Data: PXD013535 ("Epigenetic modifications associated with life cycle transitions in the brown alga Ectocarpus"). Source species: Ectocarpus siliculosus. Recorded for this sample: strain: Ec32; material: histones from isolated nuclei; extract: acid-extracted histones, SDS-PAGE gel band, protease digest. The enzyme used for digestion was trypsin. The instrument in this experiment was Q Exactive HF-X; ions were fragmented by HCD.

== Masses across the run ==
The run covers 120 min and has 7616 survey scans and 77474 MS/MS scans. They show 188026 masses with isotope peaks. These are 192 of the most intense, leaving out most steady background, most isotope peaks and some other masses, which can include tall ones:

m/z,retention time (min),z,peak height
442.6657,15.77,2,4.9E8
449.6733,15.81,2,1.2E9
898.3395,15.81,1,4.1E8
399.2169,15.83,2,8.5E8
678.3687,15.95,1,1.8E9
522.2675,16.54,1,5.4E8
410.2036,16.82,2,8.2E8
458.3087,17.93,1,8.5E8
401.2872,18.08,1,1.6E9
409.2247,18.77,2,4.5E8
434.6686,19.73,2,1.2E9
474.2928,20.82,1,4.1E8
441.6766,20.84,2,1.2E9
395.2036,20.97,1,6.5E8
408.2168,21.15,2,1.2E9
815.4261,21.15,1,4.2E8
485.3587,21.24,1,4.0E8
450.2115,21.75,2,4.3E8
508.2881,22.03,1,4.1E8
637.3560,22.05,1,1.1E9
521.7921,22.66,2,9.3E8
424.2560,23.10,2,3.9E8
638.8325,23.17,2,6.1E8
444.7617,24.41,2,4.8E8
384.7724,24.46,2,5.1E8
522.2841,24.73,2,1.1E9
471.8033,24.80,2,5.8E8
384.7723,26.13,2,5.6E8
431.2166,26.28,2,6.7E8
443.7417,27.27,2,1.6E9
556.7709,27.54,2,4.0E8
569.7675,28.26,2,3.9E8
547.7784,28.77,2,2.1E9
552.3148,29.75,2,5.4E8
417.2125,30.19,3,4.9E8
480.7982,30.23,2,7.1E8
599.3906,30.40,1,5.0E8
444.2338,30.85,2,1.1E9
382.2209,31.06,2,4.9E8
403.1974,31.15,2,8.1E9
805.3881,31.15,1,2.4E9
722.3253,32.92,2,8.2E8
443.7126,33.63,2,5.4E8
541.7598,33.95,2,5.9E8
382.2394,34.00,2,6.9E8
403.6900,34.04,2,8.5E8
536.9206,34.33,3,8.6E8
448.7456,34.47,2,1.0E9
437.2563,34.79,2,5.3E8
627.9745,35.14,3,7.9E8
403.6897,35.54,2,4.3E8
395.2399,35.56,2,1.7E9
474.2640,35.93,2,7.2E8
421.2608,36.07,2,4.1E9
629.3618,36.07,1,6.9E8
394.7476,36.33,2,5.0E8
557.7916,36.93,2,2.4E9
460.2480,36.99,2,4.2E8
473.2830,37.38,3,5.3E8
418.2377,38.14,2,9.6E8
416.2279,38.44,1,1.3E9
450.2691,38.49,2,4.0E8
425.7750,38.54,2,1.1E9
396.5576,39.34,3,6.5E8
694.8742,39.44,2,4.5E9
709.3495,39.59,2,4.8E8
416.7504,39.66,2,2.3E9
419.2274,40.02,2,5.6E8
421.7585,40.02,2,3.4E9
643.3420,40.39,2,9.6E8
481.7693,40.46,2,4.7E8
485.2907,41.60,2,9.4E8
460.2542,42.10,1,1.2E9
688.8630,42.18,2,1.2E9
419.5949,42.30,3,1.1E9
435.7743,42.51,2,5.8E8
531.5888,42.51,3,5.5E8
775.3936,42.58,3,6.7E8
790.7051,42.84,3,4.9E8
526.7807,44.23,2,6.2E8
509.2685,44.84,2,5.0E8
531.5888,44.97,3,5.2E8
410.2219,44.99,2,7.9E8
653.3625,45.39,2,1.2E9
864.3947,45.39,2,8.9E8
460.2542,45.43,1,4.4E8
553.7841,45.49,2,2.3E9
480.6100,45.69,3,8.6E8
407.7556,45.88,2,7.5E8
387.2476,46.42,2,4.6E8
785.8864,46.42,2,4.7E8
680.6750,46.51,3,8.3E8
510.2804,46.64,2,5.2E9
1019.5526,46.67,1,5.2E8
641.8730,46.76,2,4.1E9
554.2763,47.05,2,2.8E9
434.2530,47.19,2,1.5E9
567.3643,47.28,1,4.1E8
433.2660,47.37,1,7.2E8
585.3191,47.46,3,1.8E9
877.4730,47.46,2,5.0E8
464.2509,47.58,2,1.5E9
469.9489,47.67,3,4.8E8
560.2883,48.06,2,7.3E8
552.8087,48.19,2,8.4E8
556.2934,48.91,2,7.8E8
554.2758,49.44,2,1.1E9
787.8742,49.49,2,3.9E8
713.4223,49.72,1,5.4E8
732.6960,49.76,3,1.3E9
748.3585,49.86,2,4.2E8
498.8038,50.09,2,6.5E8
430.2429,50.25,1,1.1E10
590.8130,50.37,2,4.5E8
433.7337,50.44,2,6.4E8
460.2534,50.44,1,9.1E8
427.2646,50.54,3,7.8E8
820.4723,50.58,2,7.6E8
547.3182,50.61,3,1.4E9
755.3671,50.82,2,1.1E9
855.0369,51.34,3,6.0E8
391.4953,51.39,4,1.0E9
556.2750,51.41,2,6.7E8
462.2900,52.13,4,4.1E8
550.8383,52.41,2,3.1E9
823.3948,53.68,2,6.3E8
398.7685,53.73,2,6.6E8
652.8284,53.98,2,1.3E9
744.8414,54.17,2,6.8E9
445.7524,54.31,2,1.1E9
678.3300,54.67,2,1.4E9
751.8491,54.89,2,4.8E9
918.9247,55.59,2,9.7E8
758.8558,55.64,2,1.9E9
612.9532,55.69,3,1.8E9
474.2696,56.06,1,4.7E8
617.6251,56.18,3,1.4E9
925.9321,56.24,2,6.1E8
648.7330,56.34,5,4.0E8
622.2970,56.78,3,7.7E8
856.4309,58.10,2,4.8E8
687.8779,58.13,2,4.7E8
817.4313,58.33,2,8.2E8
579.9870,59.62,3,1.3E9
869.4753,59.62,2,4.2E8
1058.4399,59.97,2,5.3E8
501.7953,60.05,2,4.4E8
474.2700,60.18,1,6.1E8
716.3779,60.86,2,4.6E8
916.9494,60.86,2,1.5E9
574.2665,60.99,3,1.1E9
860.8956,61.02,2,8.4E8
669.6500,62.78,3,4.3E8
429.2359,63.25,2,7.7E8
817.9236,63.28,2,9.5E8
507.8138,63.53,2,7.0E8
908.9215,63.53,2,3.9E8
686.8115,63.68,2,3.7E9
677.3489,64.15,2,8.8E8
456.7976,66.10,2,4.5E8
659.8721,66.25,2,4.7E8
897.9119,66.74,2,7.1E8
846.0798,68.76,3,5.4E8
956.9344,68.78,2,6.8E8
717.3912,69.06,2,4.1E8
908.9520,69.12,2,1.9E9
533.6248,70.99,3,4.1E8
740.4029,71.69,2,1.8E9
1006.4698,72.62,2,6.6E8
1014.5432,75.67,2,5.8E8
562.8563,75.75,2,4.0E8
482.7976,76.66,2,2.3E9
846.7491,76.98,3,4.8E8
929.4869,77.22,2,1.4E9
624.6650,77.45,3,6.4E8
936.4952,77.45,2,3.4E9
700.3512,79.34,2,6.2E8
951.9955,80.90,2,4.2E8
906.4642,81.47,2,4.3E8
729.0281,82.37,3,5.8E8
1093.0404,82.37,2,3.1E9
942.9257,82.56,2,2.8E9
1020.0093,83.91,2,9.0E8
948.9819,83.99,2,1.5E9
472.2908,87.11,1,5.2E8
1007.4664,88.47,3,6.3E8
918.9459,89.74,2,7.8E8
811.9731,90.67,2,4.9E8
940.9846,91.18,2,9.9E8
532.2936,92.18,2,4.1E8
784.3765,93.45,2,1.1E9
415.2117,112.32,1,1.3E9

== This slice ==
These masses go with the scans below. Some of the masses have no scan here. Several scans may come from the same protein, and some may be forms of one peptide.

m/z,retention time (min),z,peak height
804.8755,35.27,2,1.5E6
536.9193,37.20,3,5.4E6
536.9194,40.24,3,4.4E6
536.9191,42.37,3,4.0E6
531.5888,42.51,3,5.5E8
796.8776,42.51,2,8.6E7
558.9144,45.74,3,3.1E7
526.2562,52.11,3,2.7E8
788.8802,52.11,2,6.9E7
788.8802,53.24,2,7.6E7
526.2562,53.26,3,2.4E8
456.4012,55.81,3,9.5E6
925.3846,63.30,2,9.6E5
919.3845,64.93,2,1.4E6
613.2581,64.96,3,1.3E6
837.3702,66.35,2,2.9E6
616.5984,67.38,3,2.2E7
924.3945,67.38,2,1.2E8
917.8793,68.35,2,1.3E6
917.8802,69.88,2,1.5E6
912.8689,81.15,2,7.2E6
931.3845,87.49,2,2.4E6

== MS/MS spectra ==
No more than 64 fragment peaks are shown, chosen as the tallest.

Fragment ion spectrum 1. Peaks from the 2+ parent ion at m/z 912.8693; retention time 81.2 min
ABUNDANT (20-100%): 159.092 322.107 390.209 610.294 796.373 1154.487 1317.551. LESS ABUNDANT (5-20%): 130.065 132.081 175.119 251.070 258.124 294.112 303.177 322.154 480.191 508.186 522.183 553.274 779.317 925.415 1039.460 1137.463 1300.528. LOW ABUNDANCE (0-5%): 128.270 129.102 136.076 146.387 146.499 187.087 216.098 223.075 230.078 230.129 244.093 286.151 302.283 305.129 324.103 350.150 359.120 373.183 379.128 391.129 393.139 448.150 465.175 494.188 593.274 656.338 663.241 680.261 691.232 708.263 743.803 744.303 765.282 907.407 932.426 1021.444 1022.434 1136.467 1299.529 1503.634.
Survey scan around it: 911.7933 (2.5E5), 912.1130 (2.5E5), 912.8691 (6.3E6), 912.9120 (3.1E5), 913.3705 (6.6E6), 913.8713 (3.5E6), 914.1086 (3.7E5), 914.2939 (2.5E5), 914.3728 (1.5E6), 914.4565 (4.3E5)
Potential peptides:
1. C[Trioxidation]VAWYDNEWGYSQR: high, 85%
Peak identities:
- imm(Y), 136.076
- imm(W), 159.092
- y1, 175.119
- internal SQ, 216.098
- a2, 223.075
- internal DN, 230.078
- internal AW-CO, 230.129
- internal NE, 244.093
- b2, 251.070
- internal AW, 258.124
- y2-NH3, 286.151
- a3, 294.112
- y2, 303.177
- b3, 322.107
- internal WY-CO, 322.154
- internal WY, 350.150
- internal DNE, 359.120
- y3-NH3, 373.183
- y3, 390.209
- internal YDN, 393.139
- internal WYD, 465.175
- a4, 480.191
- b4, 508.186
- internal YDNE, 522.183
- y4, 553.274
- y5-NH3, 593.274
- y5, 610.294
- y11-NH3^2, 743.803
- y11-NH3^2 iso1, 744.303
- y12-NH3^2, 779.317
- y6, 796.373
- y7-H2O, 907.407
- y7, 925.415
- y8-H2O, 1021.444
- y8-NH3, 1022.434
- y8, 1039.460
- y9-H2O, 1136.467
- y9-NH3, 1137.463
- y9, 1154.487
- y10-H2O, 1299.529
- y10-NH3, 1300.528
- y10, 1317.551
- y11, 1503.634

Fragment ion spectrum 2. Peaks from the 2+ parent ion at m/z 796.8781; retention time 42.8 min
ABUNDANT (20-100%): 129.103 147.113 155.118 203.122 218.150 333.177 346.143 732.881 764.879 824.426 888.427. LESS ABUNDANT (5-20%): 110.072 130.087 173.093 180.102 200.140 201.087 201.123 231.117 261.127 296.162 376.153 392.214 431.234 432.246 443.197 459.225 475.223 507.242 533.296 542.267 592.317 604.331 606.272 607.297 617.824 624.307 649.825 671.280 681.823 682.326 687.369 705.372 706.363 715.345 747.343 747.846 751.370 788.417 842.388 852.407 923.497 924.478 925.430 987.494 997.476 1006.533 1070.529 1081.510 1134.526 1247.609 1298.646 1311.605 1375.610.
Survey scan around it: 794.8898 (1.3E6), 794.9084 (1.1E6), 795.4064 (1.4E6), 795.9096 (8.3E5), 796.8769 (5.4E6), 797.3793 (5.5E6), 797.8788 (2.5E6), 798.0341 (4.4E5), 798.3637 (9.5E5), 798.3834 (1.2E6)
Potential peptides:
1. VMDLM[Oxidation]VHM[Oxidation]ATVDAK: very high, 99%
Peak identities:
- imm(H), 110.072
- y1-H2O, 129.103
- y1-NH3, 130.087
- y1, 147.113
- internal AT, 173.093
- y2-H2O, 200.140
- y2-NH3, 201.123
- a2, 203.122
- y2, 218.150
- b2, 231.117
- internal LM[Oxidation], 261.127
- y3, 333.177
- b3, 346.143
- internal DLM[Oxidation], 376.153
- a4, 431.234
- y4, 432.246
- b4, 459.225
- internal DLM[Oxidation]V, 475.223
- y5, 533.296
- b5-CH4SO, 542.267
- y6, 604.331
- y11^2, 624.307
- y12-CH4SO^2, 649.825
- y12^2, 681.823
- y12^2 iso1, 682.326
- y7-CH4SO, 687.369
- y13-CH4SO^2, 715.345
- y13^2, 747.343
- y13^2 iso1, 747.846
- y7, 751.370
- prec-CH4SO^2, 764.879
- y8-CH4SO, 824.426
- b7, 842.388
- y8, 888.427
- y9-CH4SO, 923.497
- b8-CH4SO, 925.430
- y9, 987.494
- y10-CH4SO, 1070.529
- y10, 1134.526
- y11, 1247.609
- y12-CH4SO, 1298.646
- b12-CH4SO, 1311.605
- b12, 1375.610

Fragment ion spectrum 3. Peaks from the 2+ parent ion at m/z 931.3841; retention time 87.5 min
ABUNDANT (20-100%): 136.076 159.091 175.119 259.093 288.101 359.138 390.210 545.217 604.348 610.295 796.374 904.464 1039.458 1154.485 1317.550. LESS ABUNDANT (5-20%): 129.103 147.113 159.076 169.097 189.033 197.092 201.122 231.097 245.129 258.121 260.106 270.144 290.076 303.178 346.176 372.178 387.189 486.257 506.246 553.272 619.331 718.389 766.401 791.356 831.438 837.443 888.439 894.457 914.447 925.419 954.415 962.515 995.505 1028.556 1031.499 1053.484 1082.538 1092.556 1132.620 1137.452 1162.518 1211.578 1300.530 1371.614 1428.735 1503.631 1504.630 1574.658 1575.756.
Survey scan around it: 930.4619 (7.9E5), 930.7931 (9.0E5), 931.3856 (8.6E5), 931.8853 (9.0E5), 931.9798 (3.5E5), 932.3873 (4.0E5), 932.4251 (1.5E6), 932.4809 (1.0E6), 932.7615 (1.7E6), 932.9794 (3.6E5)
Relative to scan 1, this peptide measures about 37.03 Da heavier. The peaks in common include that scan's y4, y5, y6, y7, y8, y9, y10 and y11. Moved by the same mass: scan 1's b2 to 288.101, b3 to 359.138, b4 to 545.217.
Potential peptides:
1. [Formyl]-C[Carbamidomethyl]VAWYDNEWGYSQR: high, 90%
Peak identities:
- imm(Y), 136.076
- imm(W), 159.091
- y1, 175.119
- b1, 189.033
- internal AW, 258.121
- a2, 260.106
- b2, 288.101
- y2, 303.178
- b3, 359.138
- y3, 390.210
- b4, 545.217
- y4, 553.272
- y5, 610.295
- y6, 796.374
- y7, 925.419
- y8, 1039.458
- y9-NH3, 1137.452
- y9, 1154.485
- y10-NH3, 1300.530
- y10, 1317.550
- y11, 1503.631
- y11 iso1, 1504.630
- y12, 1574.658

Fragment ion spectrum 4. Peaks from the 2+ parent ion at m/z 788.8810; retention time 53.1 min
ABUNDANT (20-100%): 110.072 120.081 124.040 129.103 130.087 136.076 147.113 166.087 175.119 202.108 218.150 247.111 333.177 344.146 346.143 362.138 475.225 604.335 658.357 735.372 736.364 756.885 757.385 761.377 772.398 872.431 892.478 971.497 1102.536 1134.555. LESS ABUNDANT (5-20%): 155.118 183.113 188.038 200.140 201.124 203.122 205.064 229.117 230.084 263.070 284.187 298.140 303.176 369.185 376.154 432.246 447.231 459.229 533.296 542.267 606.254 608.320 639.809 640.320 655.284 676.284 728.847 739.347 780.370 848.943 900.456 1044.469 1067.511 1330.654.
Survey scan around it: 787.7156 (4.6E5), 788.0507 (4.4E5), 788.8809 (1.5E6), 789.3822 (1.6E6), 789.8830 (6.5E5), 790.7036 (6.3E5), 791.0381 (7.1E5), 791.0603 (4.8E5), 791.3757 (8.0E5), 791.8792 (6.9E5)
Relative to scan 2, this peptide measures about 15.99 Da lighter. The peaks in common include that scan's y1, y2, y3, y4, y5 and y6. Moved by the same mass, divided by the ion's charge: that scan's y7 to 735.372, y8 to 872.431, y9 to 971.497, y13^2 to 739.347.
Potential peptides:
1. VM[Oxidation]DLMVHMATVDAK: very high, 99%
Peak identities:
- imm(H), 110.072
- y1-H2O, 129.103
- y1-NH3, 130.087
- y1, 147.113
- b2-CH4SO, 183.113
- y2-H2O, 200.140
- y2-NH3, 201.124
- y2, 218.150
- b2, 247.111
- b3-CH4SO, 298.140
- y3, 333.177
- b3, 362.138
- internal M[Oxidation]DL, 376.154
- y4, 432.246
- a4, 447.231
- internal DLMV, 459.229
- b4, 475.225
- y5, 533.296
- b5-CH4SO, 542.267
- y6, 604.335
- y11^2, 608.320
- y7, 735.372
- y13^2, 739.347
- prec-CH4SO^2, 756.885
- prec-CH4SO^2 iso1, 757.385
- prec-NH3^2, 780.370
- y8, 872.431
- y9, 971.497
- b9, 1044.469
- y10, 1102.536
- y12, 1330.654

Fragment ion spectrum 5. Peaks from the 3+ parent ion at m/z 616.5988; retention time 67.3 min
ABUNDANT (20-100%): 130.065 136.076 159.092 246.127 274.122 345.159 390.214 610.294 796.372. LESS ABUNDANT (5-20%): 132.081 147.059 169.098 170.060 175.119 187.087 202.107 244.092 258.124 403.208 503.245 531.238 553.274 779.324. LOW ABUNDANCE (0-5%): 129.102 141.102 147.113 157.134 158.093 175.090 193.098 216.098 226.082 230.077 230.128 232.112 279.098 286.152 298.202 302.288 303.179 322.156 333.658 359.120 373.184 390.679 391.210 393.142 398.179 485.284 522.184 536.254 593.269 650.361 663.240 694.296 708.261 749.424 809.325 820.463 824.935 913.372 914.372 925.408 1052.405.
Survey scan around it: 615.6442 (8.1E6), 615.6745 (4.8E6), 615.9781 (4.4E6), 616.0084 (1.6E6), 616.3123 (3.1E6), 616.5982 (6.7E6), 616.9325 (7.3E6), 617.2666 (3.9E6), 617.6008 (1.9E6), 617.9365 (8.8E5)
Against scan 3, this peptide measures about 13.98 Da lighter. Recurring here: scan 3's y1, y2, y3, y4, y5, y6 and y7. Moved by the same mass: that scan's b2 to 274.122, b3 to 345.159, b4 to 531.238.
Potential peptides:
1. C[Propionamide]VAWYDNEWGYSQR: moderate, 75%
Peak identities:
- imm(Y), 136.076
- a1, 147.059
- y1-NH3, 158.093
- imm(W), 159.092
- y1, 175.119
- internal SQ, 216.098
- internal NE-H2O, 226.082
- internal DN, 230.077
- internal AW-CO, 230.128
- internal NE, 244.092
- a2, 246.127
- internal AW, 258.124
- b2, 274.122
- internal YD, 279.098
- y2-NH3, 286.152
- y2, 303.179
- b3, 345.159
- internal DNE, 359.120
- y3-NH3, 373.184
- y3, 390.214
- internal YDN, 393.142
- a4, 503.245
- internal YDNE, 522.184
- b4, 531.238
- y4-NH3, 536.254
- y4, 553.274
- y5-NH3, 593.269
- y5, 610.294
- b5, 694.296
- y12-NH3^2, 779.324
- y6, 796.372
- b6, 809.325
- y7, 925.408
- b8, 1052.405

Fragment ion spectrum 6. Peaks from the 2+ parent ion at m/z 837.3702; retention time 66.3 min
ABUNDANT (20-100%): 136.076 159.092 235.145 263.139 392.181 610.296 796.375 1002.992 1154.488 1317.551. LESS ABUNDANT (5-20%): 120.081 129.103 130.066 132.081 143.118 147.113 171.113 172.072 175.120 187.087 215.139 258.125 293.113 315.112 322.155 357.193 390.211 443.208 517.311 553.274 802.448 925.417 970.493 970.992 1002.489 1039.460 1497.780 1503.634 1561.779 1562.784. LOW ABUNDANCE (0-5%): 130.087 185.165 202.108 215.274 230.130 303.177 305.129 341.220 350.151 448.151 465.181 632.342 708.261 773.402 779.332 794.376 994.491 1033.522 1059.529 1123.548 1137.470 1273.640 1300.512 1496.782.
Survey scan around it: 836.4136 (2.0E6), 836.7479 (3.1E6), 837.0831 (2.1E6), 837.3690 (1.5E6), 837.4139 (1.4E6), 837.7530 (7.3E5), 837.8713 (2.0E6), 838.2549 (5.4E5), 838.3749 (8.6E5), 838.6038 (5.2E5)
Against scan 1, this peptide measures about 151.00 Da lighter. Shared peaks include scan 1's y4, y5, y6, y7, y8, y9, y10 and y11. Shifted by that mass: scan 1's b3 to 171.113 (b2 here), b4 to 357.193 (b3 here).
Potential peptides:
1. VAWYDNEWGYSQR: very high, 99%
Peak identities:
- imm(Y), 136.076
- a2, 143.118
- imm(W), 159.092
- b2, 171.113
- y1, 175.120
- internal AW-CO, 230.130
- internal AW, 258.125
- y2, 303.177
- internal WY-CO, 322.155
- internal WY, 350.151
- b3, 357.193
- y3, 390.211
- internal WYD, 465.181
- y4, 553.274
- y5, 610.296
- y6, 796.375
- y7, 925.417
- y8, 1039.460
- y9-NH3, 1137.470
- y9, 1154.488
- y10, 1317.551
- y11, 1503.634

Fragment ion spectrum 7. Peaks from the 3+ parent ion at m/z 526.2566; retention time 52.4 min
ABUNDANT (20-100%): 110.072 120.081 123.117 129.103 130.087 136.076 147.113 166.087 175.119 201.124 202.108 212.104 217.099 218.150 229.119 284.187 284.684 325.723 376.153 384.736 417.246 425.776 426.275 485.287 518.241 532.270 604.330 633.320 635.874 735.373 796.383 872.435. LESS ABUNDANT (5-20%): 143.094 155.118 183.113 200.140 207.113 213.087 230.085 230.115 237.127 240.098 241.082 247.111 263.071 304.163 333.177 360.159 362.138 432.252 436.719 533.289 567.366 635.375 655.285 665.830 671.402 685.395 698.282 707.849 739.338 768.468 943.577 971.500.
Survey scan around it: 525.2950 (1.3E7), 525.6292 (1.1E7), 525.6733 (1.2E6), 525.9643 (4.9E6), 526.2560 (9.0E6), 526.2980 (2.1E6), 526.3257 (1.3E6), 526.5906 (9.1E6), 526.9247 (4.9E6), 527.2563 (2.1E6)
The same neutral mass as scan 4, in a different charge state. Shared peaks include that scan's y1, y2, y3, y5, y6, y7, y8 and y9.
Potential peptides:
1. VM[Oxidation]DLMVHMATVDAK: very high, 99%
Peak identities:
- imm(H), 110.072
- y1-H2O, 129.103
- y1-NH3, 130.087
- y1, 147.113
- b2-CH4SO, 183.113
- y2-H2O, 200.140
- y2-NH3, 201.124
- y2, 218.150
- b2, 247.111
- y3, 333.177
- internal DLM, 360.159
- b3, 362.138
- internal M[Oxidation]DL, 376.153
- y8^2, 436.719
- y5, 533.289
- y6, 604.330
- y12^2, 665.830
- y7, 735.373
- y8, 872.435
- y9, 971.500

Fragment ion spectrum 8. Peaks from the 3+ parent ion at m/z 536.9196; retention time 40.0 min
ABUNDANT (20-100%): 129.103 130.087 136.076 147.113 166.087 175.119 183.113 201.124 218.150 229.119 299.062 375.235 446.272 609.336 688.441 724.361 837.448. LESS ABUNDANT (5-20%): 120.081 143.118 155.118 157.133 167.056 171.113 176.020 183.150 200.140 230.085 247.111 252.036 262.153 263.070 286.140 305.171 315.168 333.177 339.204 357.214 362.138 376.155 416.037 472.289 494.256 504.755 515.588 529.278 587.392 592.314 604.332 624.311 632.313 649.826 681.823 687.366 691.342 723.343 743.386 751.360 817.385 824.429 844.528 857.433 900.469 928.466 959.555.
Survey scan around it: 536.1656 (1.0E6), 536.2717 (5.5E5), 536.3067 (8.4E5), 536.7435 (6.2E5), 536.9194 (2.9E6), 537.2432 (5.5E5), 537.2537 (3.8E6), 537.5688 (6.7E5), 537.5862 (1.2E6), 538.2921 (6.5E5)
Potential peptides:
1. VM[Oxidation]DLMVHM[Dioxidation]ATVDAK: very low, 30%
2. VM[Oxidation]DLM[Dioxidation]VHMATVDAK: very low, 10%
Peak identities, taking the likeliest candidate:
- y1-H2O, 129.103
- y1-NH3, 130.087
- y1, 147.113
- b2-CH4SO, 183.113
- y2-H2O, 200.140
- y2-NH3, 201.124
- y2, 218.150
- b2, 247.111
- internal VDA, 286.140
- y3-H2O, 315.168
- y3, 333.177
- b3, 362.138
- internal M[Oxidation]DL, 376.155
- prec-CH4SO^3, 515.588
- y6, 604.332
- y11^2, 624.311
- y12^2, 681.823

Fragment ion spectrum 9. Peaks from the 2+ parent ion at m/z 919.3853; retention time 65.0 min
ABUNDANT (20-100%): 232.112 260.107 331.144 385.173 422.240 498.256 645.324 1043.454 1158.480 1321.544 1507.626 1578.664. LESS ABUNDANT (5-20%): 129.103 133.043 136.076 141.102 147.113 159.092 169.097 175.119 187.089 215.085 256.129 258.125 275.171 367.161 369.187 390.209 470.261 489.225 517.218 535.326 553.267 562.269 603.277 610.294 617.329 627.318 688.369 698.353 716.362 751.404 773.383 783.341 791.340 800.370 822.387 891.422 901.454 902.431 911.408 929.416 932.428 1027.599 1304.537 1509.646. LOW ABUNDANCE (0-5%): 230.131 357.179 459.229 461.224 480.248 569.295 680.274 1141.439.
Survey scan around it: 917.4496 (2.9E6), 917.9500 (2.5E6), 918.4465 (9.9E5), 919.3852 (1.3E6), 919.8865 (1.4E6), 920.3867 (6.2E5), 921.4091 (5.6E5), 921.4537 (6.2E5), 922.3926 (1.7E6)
Compared with scan 1, the neutral mass is about 13.03 Da heavier. Recurring here: that scan's y1, y3, y4 and y5.
Potential peptides:
1. C[Carbamidomethyl]VAWYDNEW[Trp->Kynurenin]GYSQR: high, 90%
Peak identities:
- a1, 133.043
- imm(Y), 136.076
- imm(W), 159.092
- y1, 175.119
- internal AW-CO, 230.131
- a2, 232.112
- internal AW, 258.125
- b2, 260.107
- b3, 331.144
- y3, 390.209
- a4, 489.225
- b4, 517.218
- y4, 553.267
- y5, 610.294
- y6-NH3, 783.341
- y6, 800.370
- y7-H2O, 911.408
- y7, 929.416
- y8, 1043.454
- y9, 1158.480
- y10, 1321.544
- y11, 1507.626
- y12, 1578.664

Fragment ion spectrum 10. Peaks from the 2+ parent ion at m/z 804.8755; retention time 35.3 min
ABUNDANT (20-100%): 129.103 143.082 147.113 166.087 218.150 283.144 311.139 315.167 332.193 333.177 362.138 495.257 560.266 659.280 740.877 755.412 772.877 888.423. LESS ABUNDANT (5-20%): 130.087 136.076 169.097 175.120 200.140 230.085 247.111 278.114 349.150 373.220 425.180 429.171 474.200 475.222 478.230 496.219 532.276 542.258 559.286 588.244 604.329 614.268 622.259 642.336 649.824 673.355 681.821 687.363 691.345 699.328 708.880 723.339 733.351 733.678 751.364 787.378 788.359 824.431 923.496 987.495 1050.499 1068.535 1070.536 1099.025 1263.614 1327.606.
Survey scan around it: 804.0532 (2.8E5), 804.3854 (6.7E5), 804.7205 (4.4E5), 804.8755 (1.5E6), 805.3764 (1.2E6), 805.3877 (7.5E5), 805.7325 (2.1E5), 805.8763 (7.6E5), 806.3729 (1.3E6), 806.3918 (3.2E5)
Against scan 2, this peptide measures about 15.99 Da heavier. Recurring here: scan 2's y1, y2, y3, y6, y7, y8 and y9. Shifted by that mass: that scan's y11 to 1263.614.
Potential peptides:
1. VMDLM[Dioxidation]VHM[Oxidation]ATVDAK: high, 85%
Peak identities:
- y1-H2O, 129.103
- y1-NH3, 130.087
- y1, 147.113
- y2-H2O, 200.140
- y2, 218.150
- y3-H2O, 315.167
- y3, 333.177
- y6, 604.329
- b5, 622.259
- y7-CH4SO, 687.363
- y7-H2O, 733.351
- y7, 751.364
- prec-CH4SO^2, 772.877
- y8-CH4SO, 824.431
- y8, 888.423
- y9-CH4SO, 923.496
- y9, 987.495
- y11, 1263.614
- b12-CH4SO, 1327.606

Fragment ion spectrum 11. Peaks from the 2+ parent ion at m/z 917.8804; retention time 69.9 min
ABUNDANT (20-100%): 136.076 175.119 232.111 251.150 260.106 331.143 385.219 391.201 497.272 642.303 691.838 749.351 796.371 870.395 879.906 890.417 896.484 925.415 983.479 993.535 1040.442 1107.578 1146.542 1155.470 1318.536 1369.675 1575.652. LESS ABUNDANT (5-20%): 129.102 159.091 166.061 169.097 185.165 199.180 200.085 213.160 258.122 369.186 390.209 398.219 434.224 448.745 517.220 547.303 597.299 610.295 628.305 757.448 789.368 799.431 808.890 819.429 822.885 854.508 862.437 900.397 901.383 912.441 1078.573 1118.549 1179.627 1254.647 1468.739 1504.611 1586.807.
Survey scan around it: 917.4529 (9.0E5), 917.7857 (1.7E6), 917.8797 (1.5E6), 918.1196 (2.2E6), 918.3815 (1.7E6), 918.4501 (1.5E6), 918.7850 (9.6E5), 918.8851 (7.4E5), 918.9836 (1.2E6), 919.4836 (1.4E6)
Against scan 9, the neutral mass is about 3.01 Da lighter. The peaks in common include scan 9's b2, b3, b4, y1, y3 and y5. Shifted by that mass: that scan's y8 to 1040.442, y9 to 1155.470, y10 to 1318.536, y11 to 1504.611, y12 to 1575.652.
Potential peptides:
1. C[Carbamidomethyl]VAWYDN[Deamidated]EWGYSQR: very high, 99%
Peak identities:
- imm(Y), 136.076
- imm(W), 159.091
- y1, 175.119
- a2, 232.111
- b2, 260.106
- b3, 331.143
- y3, 390.209
- b4, 517.220
- y5, 610.295
- y6, 796.371
- y7, 925.415
- y8, 1040.442
- y9, 1155.470
- y10, 1318.536
- y11, 1504.611
- y12, 1575.652

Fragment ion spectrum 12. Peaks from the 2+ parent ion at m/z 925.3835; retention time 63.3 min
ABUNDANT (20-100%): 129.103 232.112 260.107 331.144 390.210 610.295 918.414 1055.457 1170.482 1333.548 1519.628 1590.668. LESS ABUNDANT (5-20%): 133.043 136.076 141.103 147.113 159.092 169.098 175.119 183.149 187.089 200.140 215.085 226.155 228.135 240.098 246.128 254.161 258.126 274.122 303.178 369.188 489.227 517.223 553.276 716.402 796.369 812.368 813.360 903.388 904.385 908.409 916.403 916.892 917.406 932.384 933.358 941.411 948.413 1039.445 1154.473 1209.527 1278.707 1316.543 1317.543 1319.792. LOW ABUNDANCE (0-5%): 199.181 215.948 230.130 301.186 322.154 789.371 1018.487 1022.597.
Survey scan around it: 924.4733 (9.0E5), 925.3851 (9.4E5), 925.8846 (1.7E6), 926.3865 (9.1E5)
Relative to scan 9, the neutral mass is about 12.00 Da heavier. Recurring here: scan 9's b2, b3, b4, y1, y3, y4 and y5. Moved by the same mass: that scan's y6 to 812.368, y7 to 941.411, y8 to 1055.457, y9 to 1170.482, y10 to 1333.548.
Potential peptides:
1. C[Carbamidomethyl]VAWYDNEW[Oxidation]GYSQR: moderate, 75%
Peak identities:
- a1, 133.043
- imm(Y), 136.076
- imm(W), 159.092
- y1, 175.119
- internal AW-CO, 230.130
- a2, 232.112
- internal AW, 258.126
- b2, 260.107
- y2, 303.178
- b3, 331.144
- y3, 390.210
- a4, 489.227
- b4, 517.223
- y4, 553.276
- y5, 610.295
- y6, 812.368
- y7, 941.411
- y8, 1055.457
- y9, 1170.482
- y10, 1333.548
- y11, 1519.628
- y12, 1590.668

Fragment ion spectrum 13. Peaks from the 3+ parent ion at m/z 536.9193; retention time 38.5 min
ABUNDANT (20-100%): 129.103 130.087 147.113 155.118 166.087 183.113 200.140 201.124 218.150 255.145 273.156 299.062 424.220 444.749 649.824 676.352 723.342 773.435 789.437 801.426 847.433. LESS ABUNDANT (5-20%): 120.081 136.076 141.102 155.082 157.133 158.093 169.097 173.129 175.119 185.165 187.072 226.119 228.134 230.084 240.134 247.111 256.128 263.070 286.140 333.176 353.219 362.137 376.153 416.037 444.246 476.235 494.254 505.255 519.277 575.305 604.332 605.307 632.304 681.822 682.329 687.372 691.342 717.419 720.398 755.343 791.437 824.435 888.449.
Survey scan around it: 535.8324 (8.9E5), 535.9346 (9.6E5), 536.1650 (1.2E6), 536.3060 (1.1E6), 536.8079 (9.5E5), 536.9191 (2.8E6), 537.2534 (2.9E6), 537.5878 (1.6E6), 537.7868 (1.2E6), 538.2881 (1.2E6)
The same neutral mass as scan 10, at another charge, but 3 min later. A modification may sit on another residue here, which would move the fragments between the two sites. The peaks in common include scan 10's y1, y2, y3 and y6.
Potential peptides:
1. VM[Oxidation]DLMVHM[Dioxidation]ATVDAK: low, 60%
2. VM[Oxidation]DLM[Dioxidation]VHMATVDAK: very low, 30%
Peak identities, taking the likeliest candidate:
- y1-H2O, 129.103
- y1-NH3, 130.087
- y1, 147.113
- b2-CH4SO, 183.113
- y2-H2O, 200.140
- y2-NH3, 201.124
- y2, 218.150
- b2, 247.111
- y3, 333.176
- b3, 362.137
- y6, 604.332
- y12^2, 681.822
- y12^2 iso1, 682.329
- y13-CH4SO^2, 723.342
- y13^2, 755.343

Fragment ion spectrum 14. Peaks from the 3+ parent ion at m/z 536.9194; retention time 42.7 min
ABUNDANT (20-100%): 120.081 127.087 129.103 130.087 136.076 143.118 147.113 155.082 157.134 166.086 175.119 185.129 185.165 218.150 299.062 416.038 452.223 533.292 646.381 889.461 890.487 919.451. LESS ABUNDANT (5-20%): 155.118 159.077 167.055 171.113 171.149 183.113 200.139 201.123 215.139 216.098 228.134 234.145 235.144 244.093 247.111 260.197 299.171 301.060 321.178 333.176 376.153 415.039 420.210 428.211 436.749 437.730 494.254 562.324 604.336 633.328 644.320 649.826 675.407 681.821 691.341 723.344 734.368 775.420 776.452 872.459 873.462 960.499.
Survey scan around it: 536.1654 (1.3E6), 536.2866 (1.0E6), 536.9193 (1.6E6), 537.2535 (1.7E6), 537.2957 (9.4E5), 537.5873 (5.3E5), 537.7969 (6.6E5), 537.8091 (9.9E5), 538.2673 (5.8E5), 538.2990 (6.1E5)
Potential peptides:
1. VM[Oxidation]DLMVHM[Dioxidation]ATVDAK: very low, 25%
2. VM[Oxidation]DLM[Dioxidation]VHMATVDAK: very low, 15%
Peak identities, taking the likeliest candidate:
- y1-H2O, 129.103
- y1-NH3, 130.087
- y1, 147.113
- b2-CH4SO, 183.113
- y2-H2O, 200.139
- y2-NH3, 201.123
- y2, 218.150
- b2, 247.111
- y3, 333.176
- y5, 533.292
- y6, 604.336
- y12^2, 681.821

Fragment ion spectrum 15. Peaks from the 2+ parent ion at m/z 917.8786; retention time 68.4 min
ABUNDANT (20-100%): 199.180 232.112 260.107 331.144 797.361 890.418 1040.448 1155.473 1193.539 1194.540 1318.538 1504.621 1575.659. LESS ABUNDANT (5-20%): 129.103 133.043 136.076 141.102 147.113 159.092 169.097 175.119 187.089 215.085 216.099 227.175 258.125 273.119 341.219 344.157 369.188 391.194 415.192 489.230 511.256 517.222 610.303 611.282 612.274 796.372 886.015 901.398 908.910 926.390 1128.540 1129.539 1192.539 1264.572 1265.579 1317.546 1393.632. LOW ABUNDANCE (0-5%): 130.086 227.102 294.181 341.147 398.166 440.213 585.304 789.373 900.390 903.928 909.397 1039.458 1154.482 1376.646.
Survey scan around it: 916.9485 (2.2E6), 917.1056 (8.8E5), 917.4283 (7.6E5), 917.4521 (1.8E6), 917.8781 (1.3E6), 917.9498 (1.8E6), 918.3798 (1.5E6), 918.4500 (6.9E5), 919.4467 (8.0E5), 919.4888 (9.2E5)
Same precursor as scan 11, but 2 min earlier. A modification may sit on another residue here, which would move the fragments between the two sites. Recurring here: that scan's b3, b4, y1, y8, y9, y10, y11 and y12.
Potential peptides:
1. C[Carbamidomethyl]VAWYDNEWGYSQ[Deamidated]R: very high, 98%
Peak identities:
- a1, 133.043
- imm(Y), 136.076
- imm(W), 159.092
- y1, 175.119
- a2, 232.112
- internal AW, 258.125
- b2, 260.107
- b3, 331.144
- y3, 391.194
- a4, 489.230
- b4, 517.222
- y5, 611.282
- y6, 797.361
- y7, 926.390
- y8, 1040.448
- y9, 1155.473
- y10, 1318.538
- y11, 1504.621
- y12, 1575.659

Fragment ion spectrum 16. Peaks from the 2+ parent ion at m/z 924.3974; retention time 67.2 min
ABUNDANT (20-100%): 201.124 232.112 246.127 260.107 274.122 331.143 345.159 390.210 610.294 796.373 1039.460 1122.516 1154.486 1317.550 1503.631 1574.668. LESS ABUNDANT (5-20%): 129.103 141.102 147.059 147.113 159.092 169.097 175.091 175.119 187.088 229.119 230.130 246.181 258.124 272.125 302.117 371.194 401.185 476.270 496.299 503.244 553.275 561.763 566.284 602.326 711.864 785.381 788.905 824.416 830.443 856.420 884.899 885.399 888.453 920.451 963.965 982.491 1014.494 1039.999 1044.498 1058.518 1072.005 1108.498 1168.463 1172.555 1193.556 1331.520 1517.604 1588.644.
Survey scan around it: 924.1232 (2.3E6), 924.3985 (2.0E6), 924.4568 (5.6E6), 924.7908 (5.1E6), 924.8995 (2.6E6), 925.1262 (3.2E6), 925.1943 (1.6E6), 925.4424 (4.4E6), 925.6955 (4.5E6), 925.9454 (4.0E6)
Compared with scan 9, this peptide measures about 10.02 Da heavier. The peaks in common include scan 9's y1, y3, y4 and y5.
Potential peptides:
1. C[Propionamide]VAWYDNEWGYSQR: moderate, 70%
Peak identities:
- a1, 147.059
- imm(W), 159.092
- y1, 175.119
- internal AW-CO, 230.130
- a2, 246.127
- internal AW, 258.124
- b2, 274.122
- b3, 345.159
- y3, 390.210
- y4, 553.275
- y5, 610.294
- y6, 796.373
- y8, 1039.460
- y9, 1154.486
- y10, 1317.550
- y11, 1503.631
- y12, 1574.668

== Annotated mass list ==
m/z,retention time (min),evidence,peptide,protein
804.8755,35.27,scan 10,VMDLM[Dioxidation]VHM[Oxidation]ATVDAK,GAP
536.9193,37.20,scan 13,VM[Oxidation]DLMVHM[Dioxidation]ATVDAK (site uncertain),GAP
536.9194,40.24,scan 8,VM[Oxidation]DLMVHM[Dioxidation]ATVDAK (only a guess),"GAP, if the peptide is right"
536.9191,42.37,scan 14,VM[Oxidation]DLMVHM[Dioxidation]ATVDAK (only a guess),"GAP, if the peptide is right"
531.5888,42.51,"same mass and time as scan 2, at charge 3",VMDLM[Oxidation]VHM[Oxidation]ATVDAK,GAP
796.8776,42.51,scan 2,VMDLM[Oxidation]VHM[Oxidation]ATVDAK,GAP
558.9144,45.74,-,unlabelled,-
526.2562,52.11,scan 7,VM[Oxidation]DLMVHMATVDAK,GAP
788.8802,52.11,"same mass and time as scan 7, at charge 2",VM[Oxidation]DLMVHMATVDAK,GAP
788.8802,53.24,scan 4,VM[Oxidation]DLMVHMATVDAK,GAP
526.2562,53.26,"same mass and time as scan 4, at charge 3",VM[Oxidation]DLMVHMATVDAK,GAP
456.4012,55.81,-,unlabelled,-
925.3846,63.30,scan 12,C[Carbamidomethyl]VAWYDNEW[Oxidation]GYSQR (uncertain),"GAP, if the peptide is right"
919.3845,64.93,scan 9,C[Carbamidomethyl]VAWYDNEW[Trp->Kynurenin]GYSQR,GAP
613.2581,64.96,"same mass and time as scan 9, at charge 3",C[Carbamidomethyl]VAWYDNEW[Trp->Kynurenin]GYSQR,GAP
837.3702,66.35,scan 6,VAWYDNEWGYSQR,GAP
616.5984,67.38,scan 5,C[Propionamide]VAWYDNEWGYSQR (uncertain),"GAP, if the peptide is right"
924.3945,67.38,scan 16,C[Propionamide]VAWYDNEWGYSQR (uncertain),"GAP, if the peptide is right"
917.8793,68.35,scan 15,C[Carbamidomethyl]VAWYDNEWGYSQ[Deamidated]R,GAP
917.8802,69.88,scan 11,C[Carbamidomethyl]VAWYDN[Deamidated]EWGYSQR,GAP
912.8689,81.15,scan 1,C[Trioxidation]VAWYDNEWGYSQR,GAP
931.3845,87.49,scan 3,[Formyl]-C[Carbamidomethyl]VAWYDNEWGYSQR,GAP

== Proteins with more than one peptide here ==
- Scans 1, 2, 3, 4, 6, 7, 9, 10, 11, 13 and 15: 3 peptides of Glyceraldehyde-3-phosphate dehydrogenase (GAP, D7FSU9). These scans cover residues 353-380 of its 385 residues. Scans 5, 8, 12, 14 and 16 may belong here too.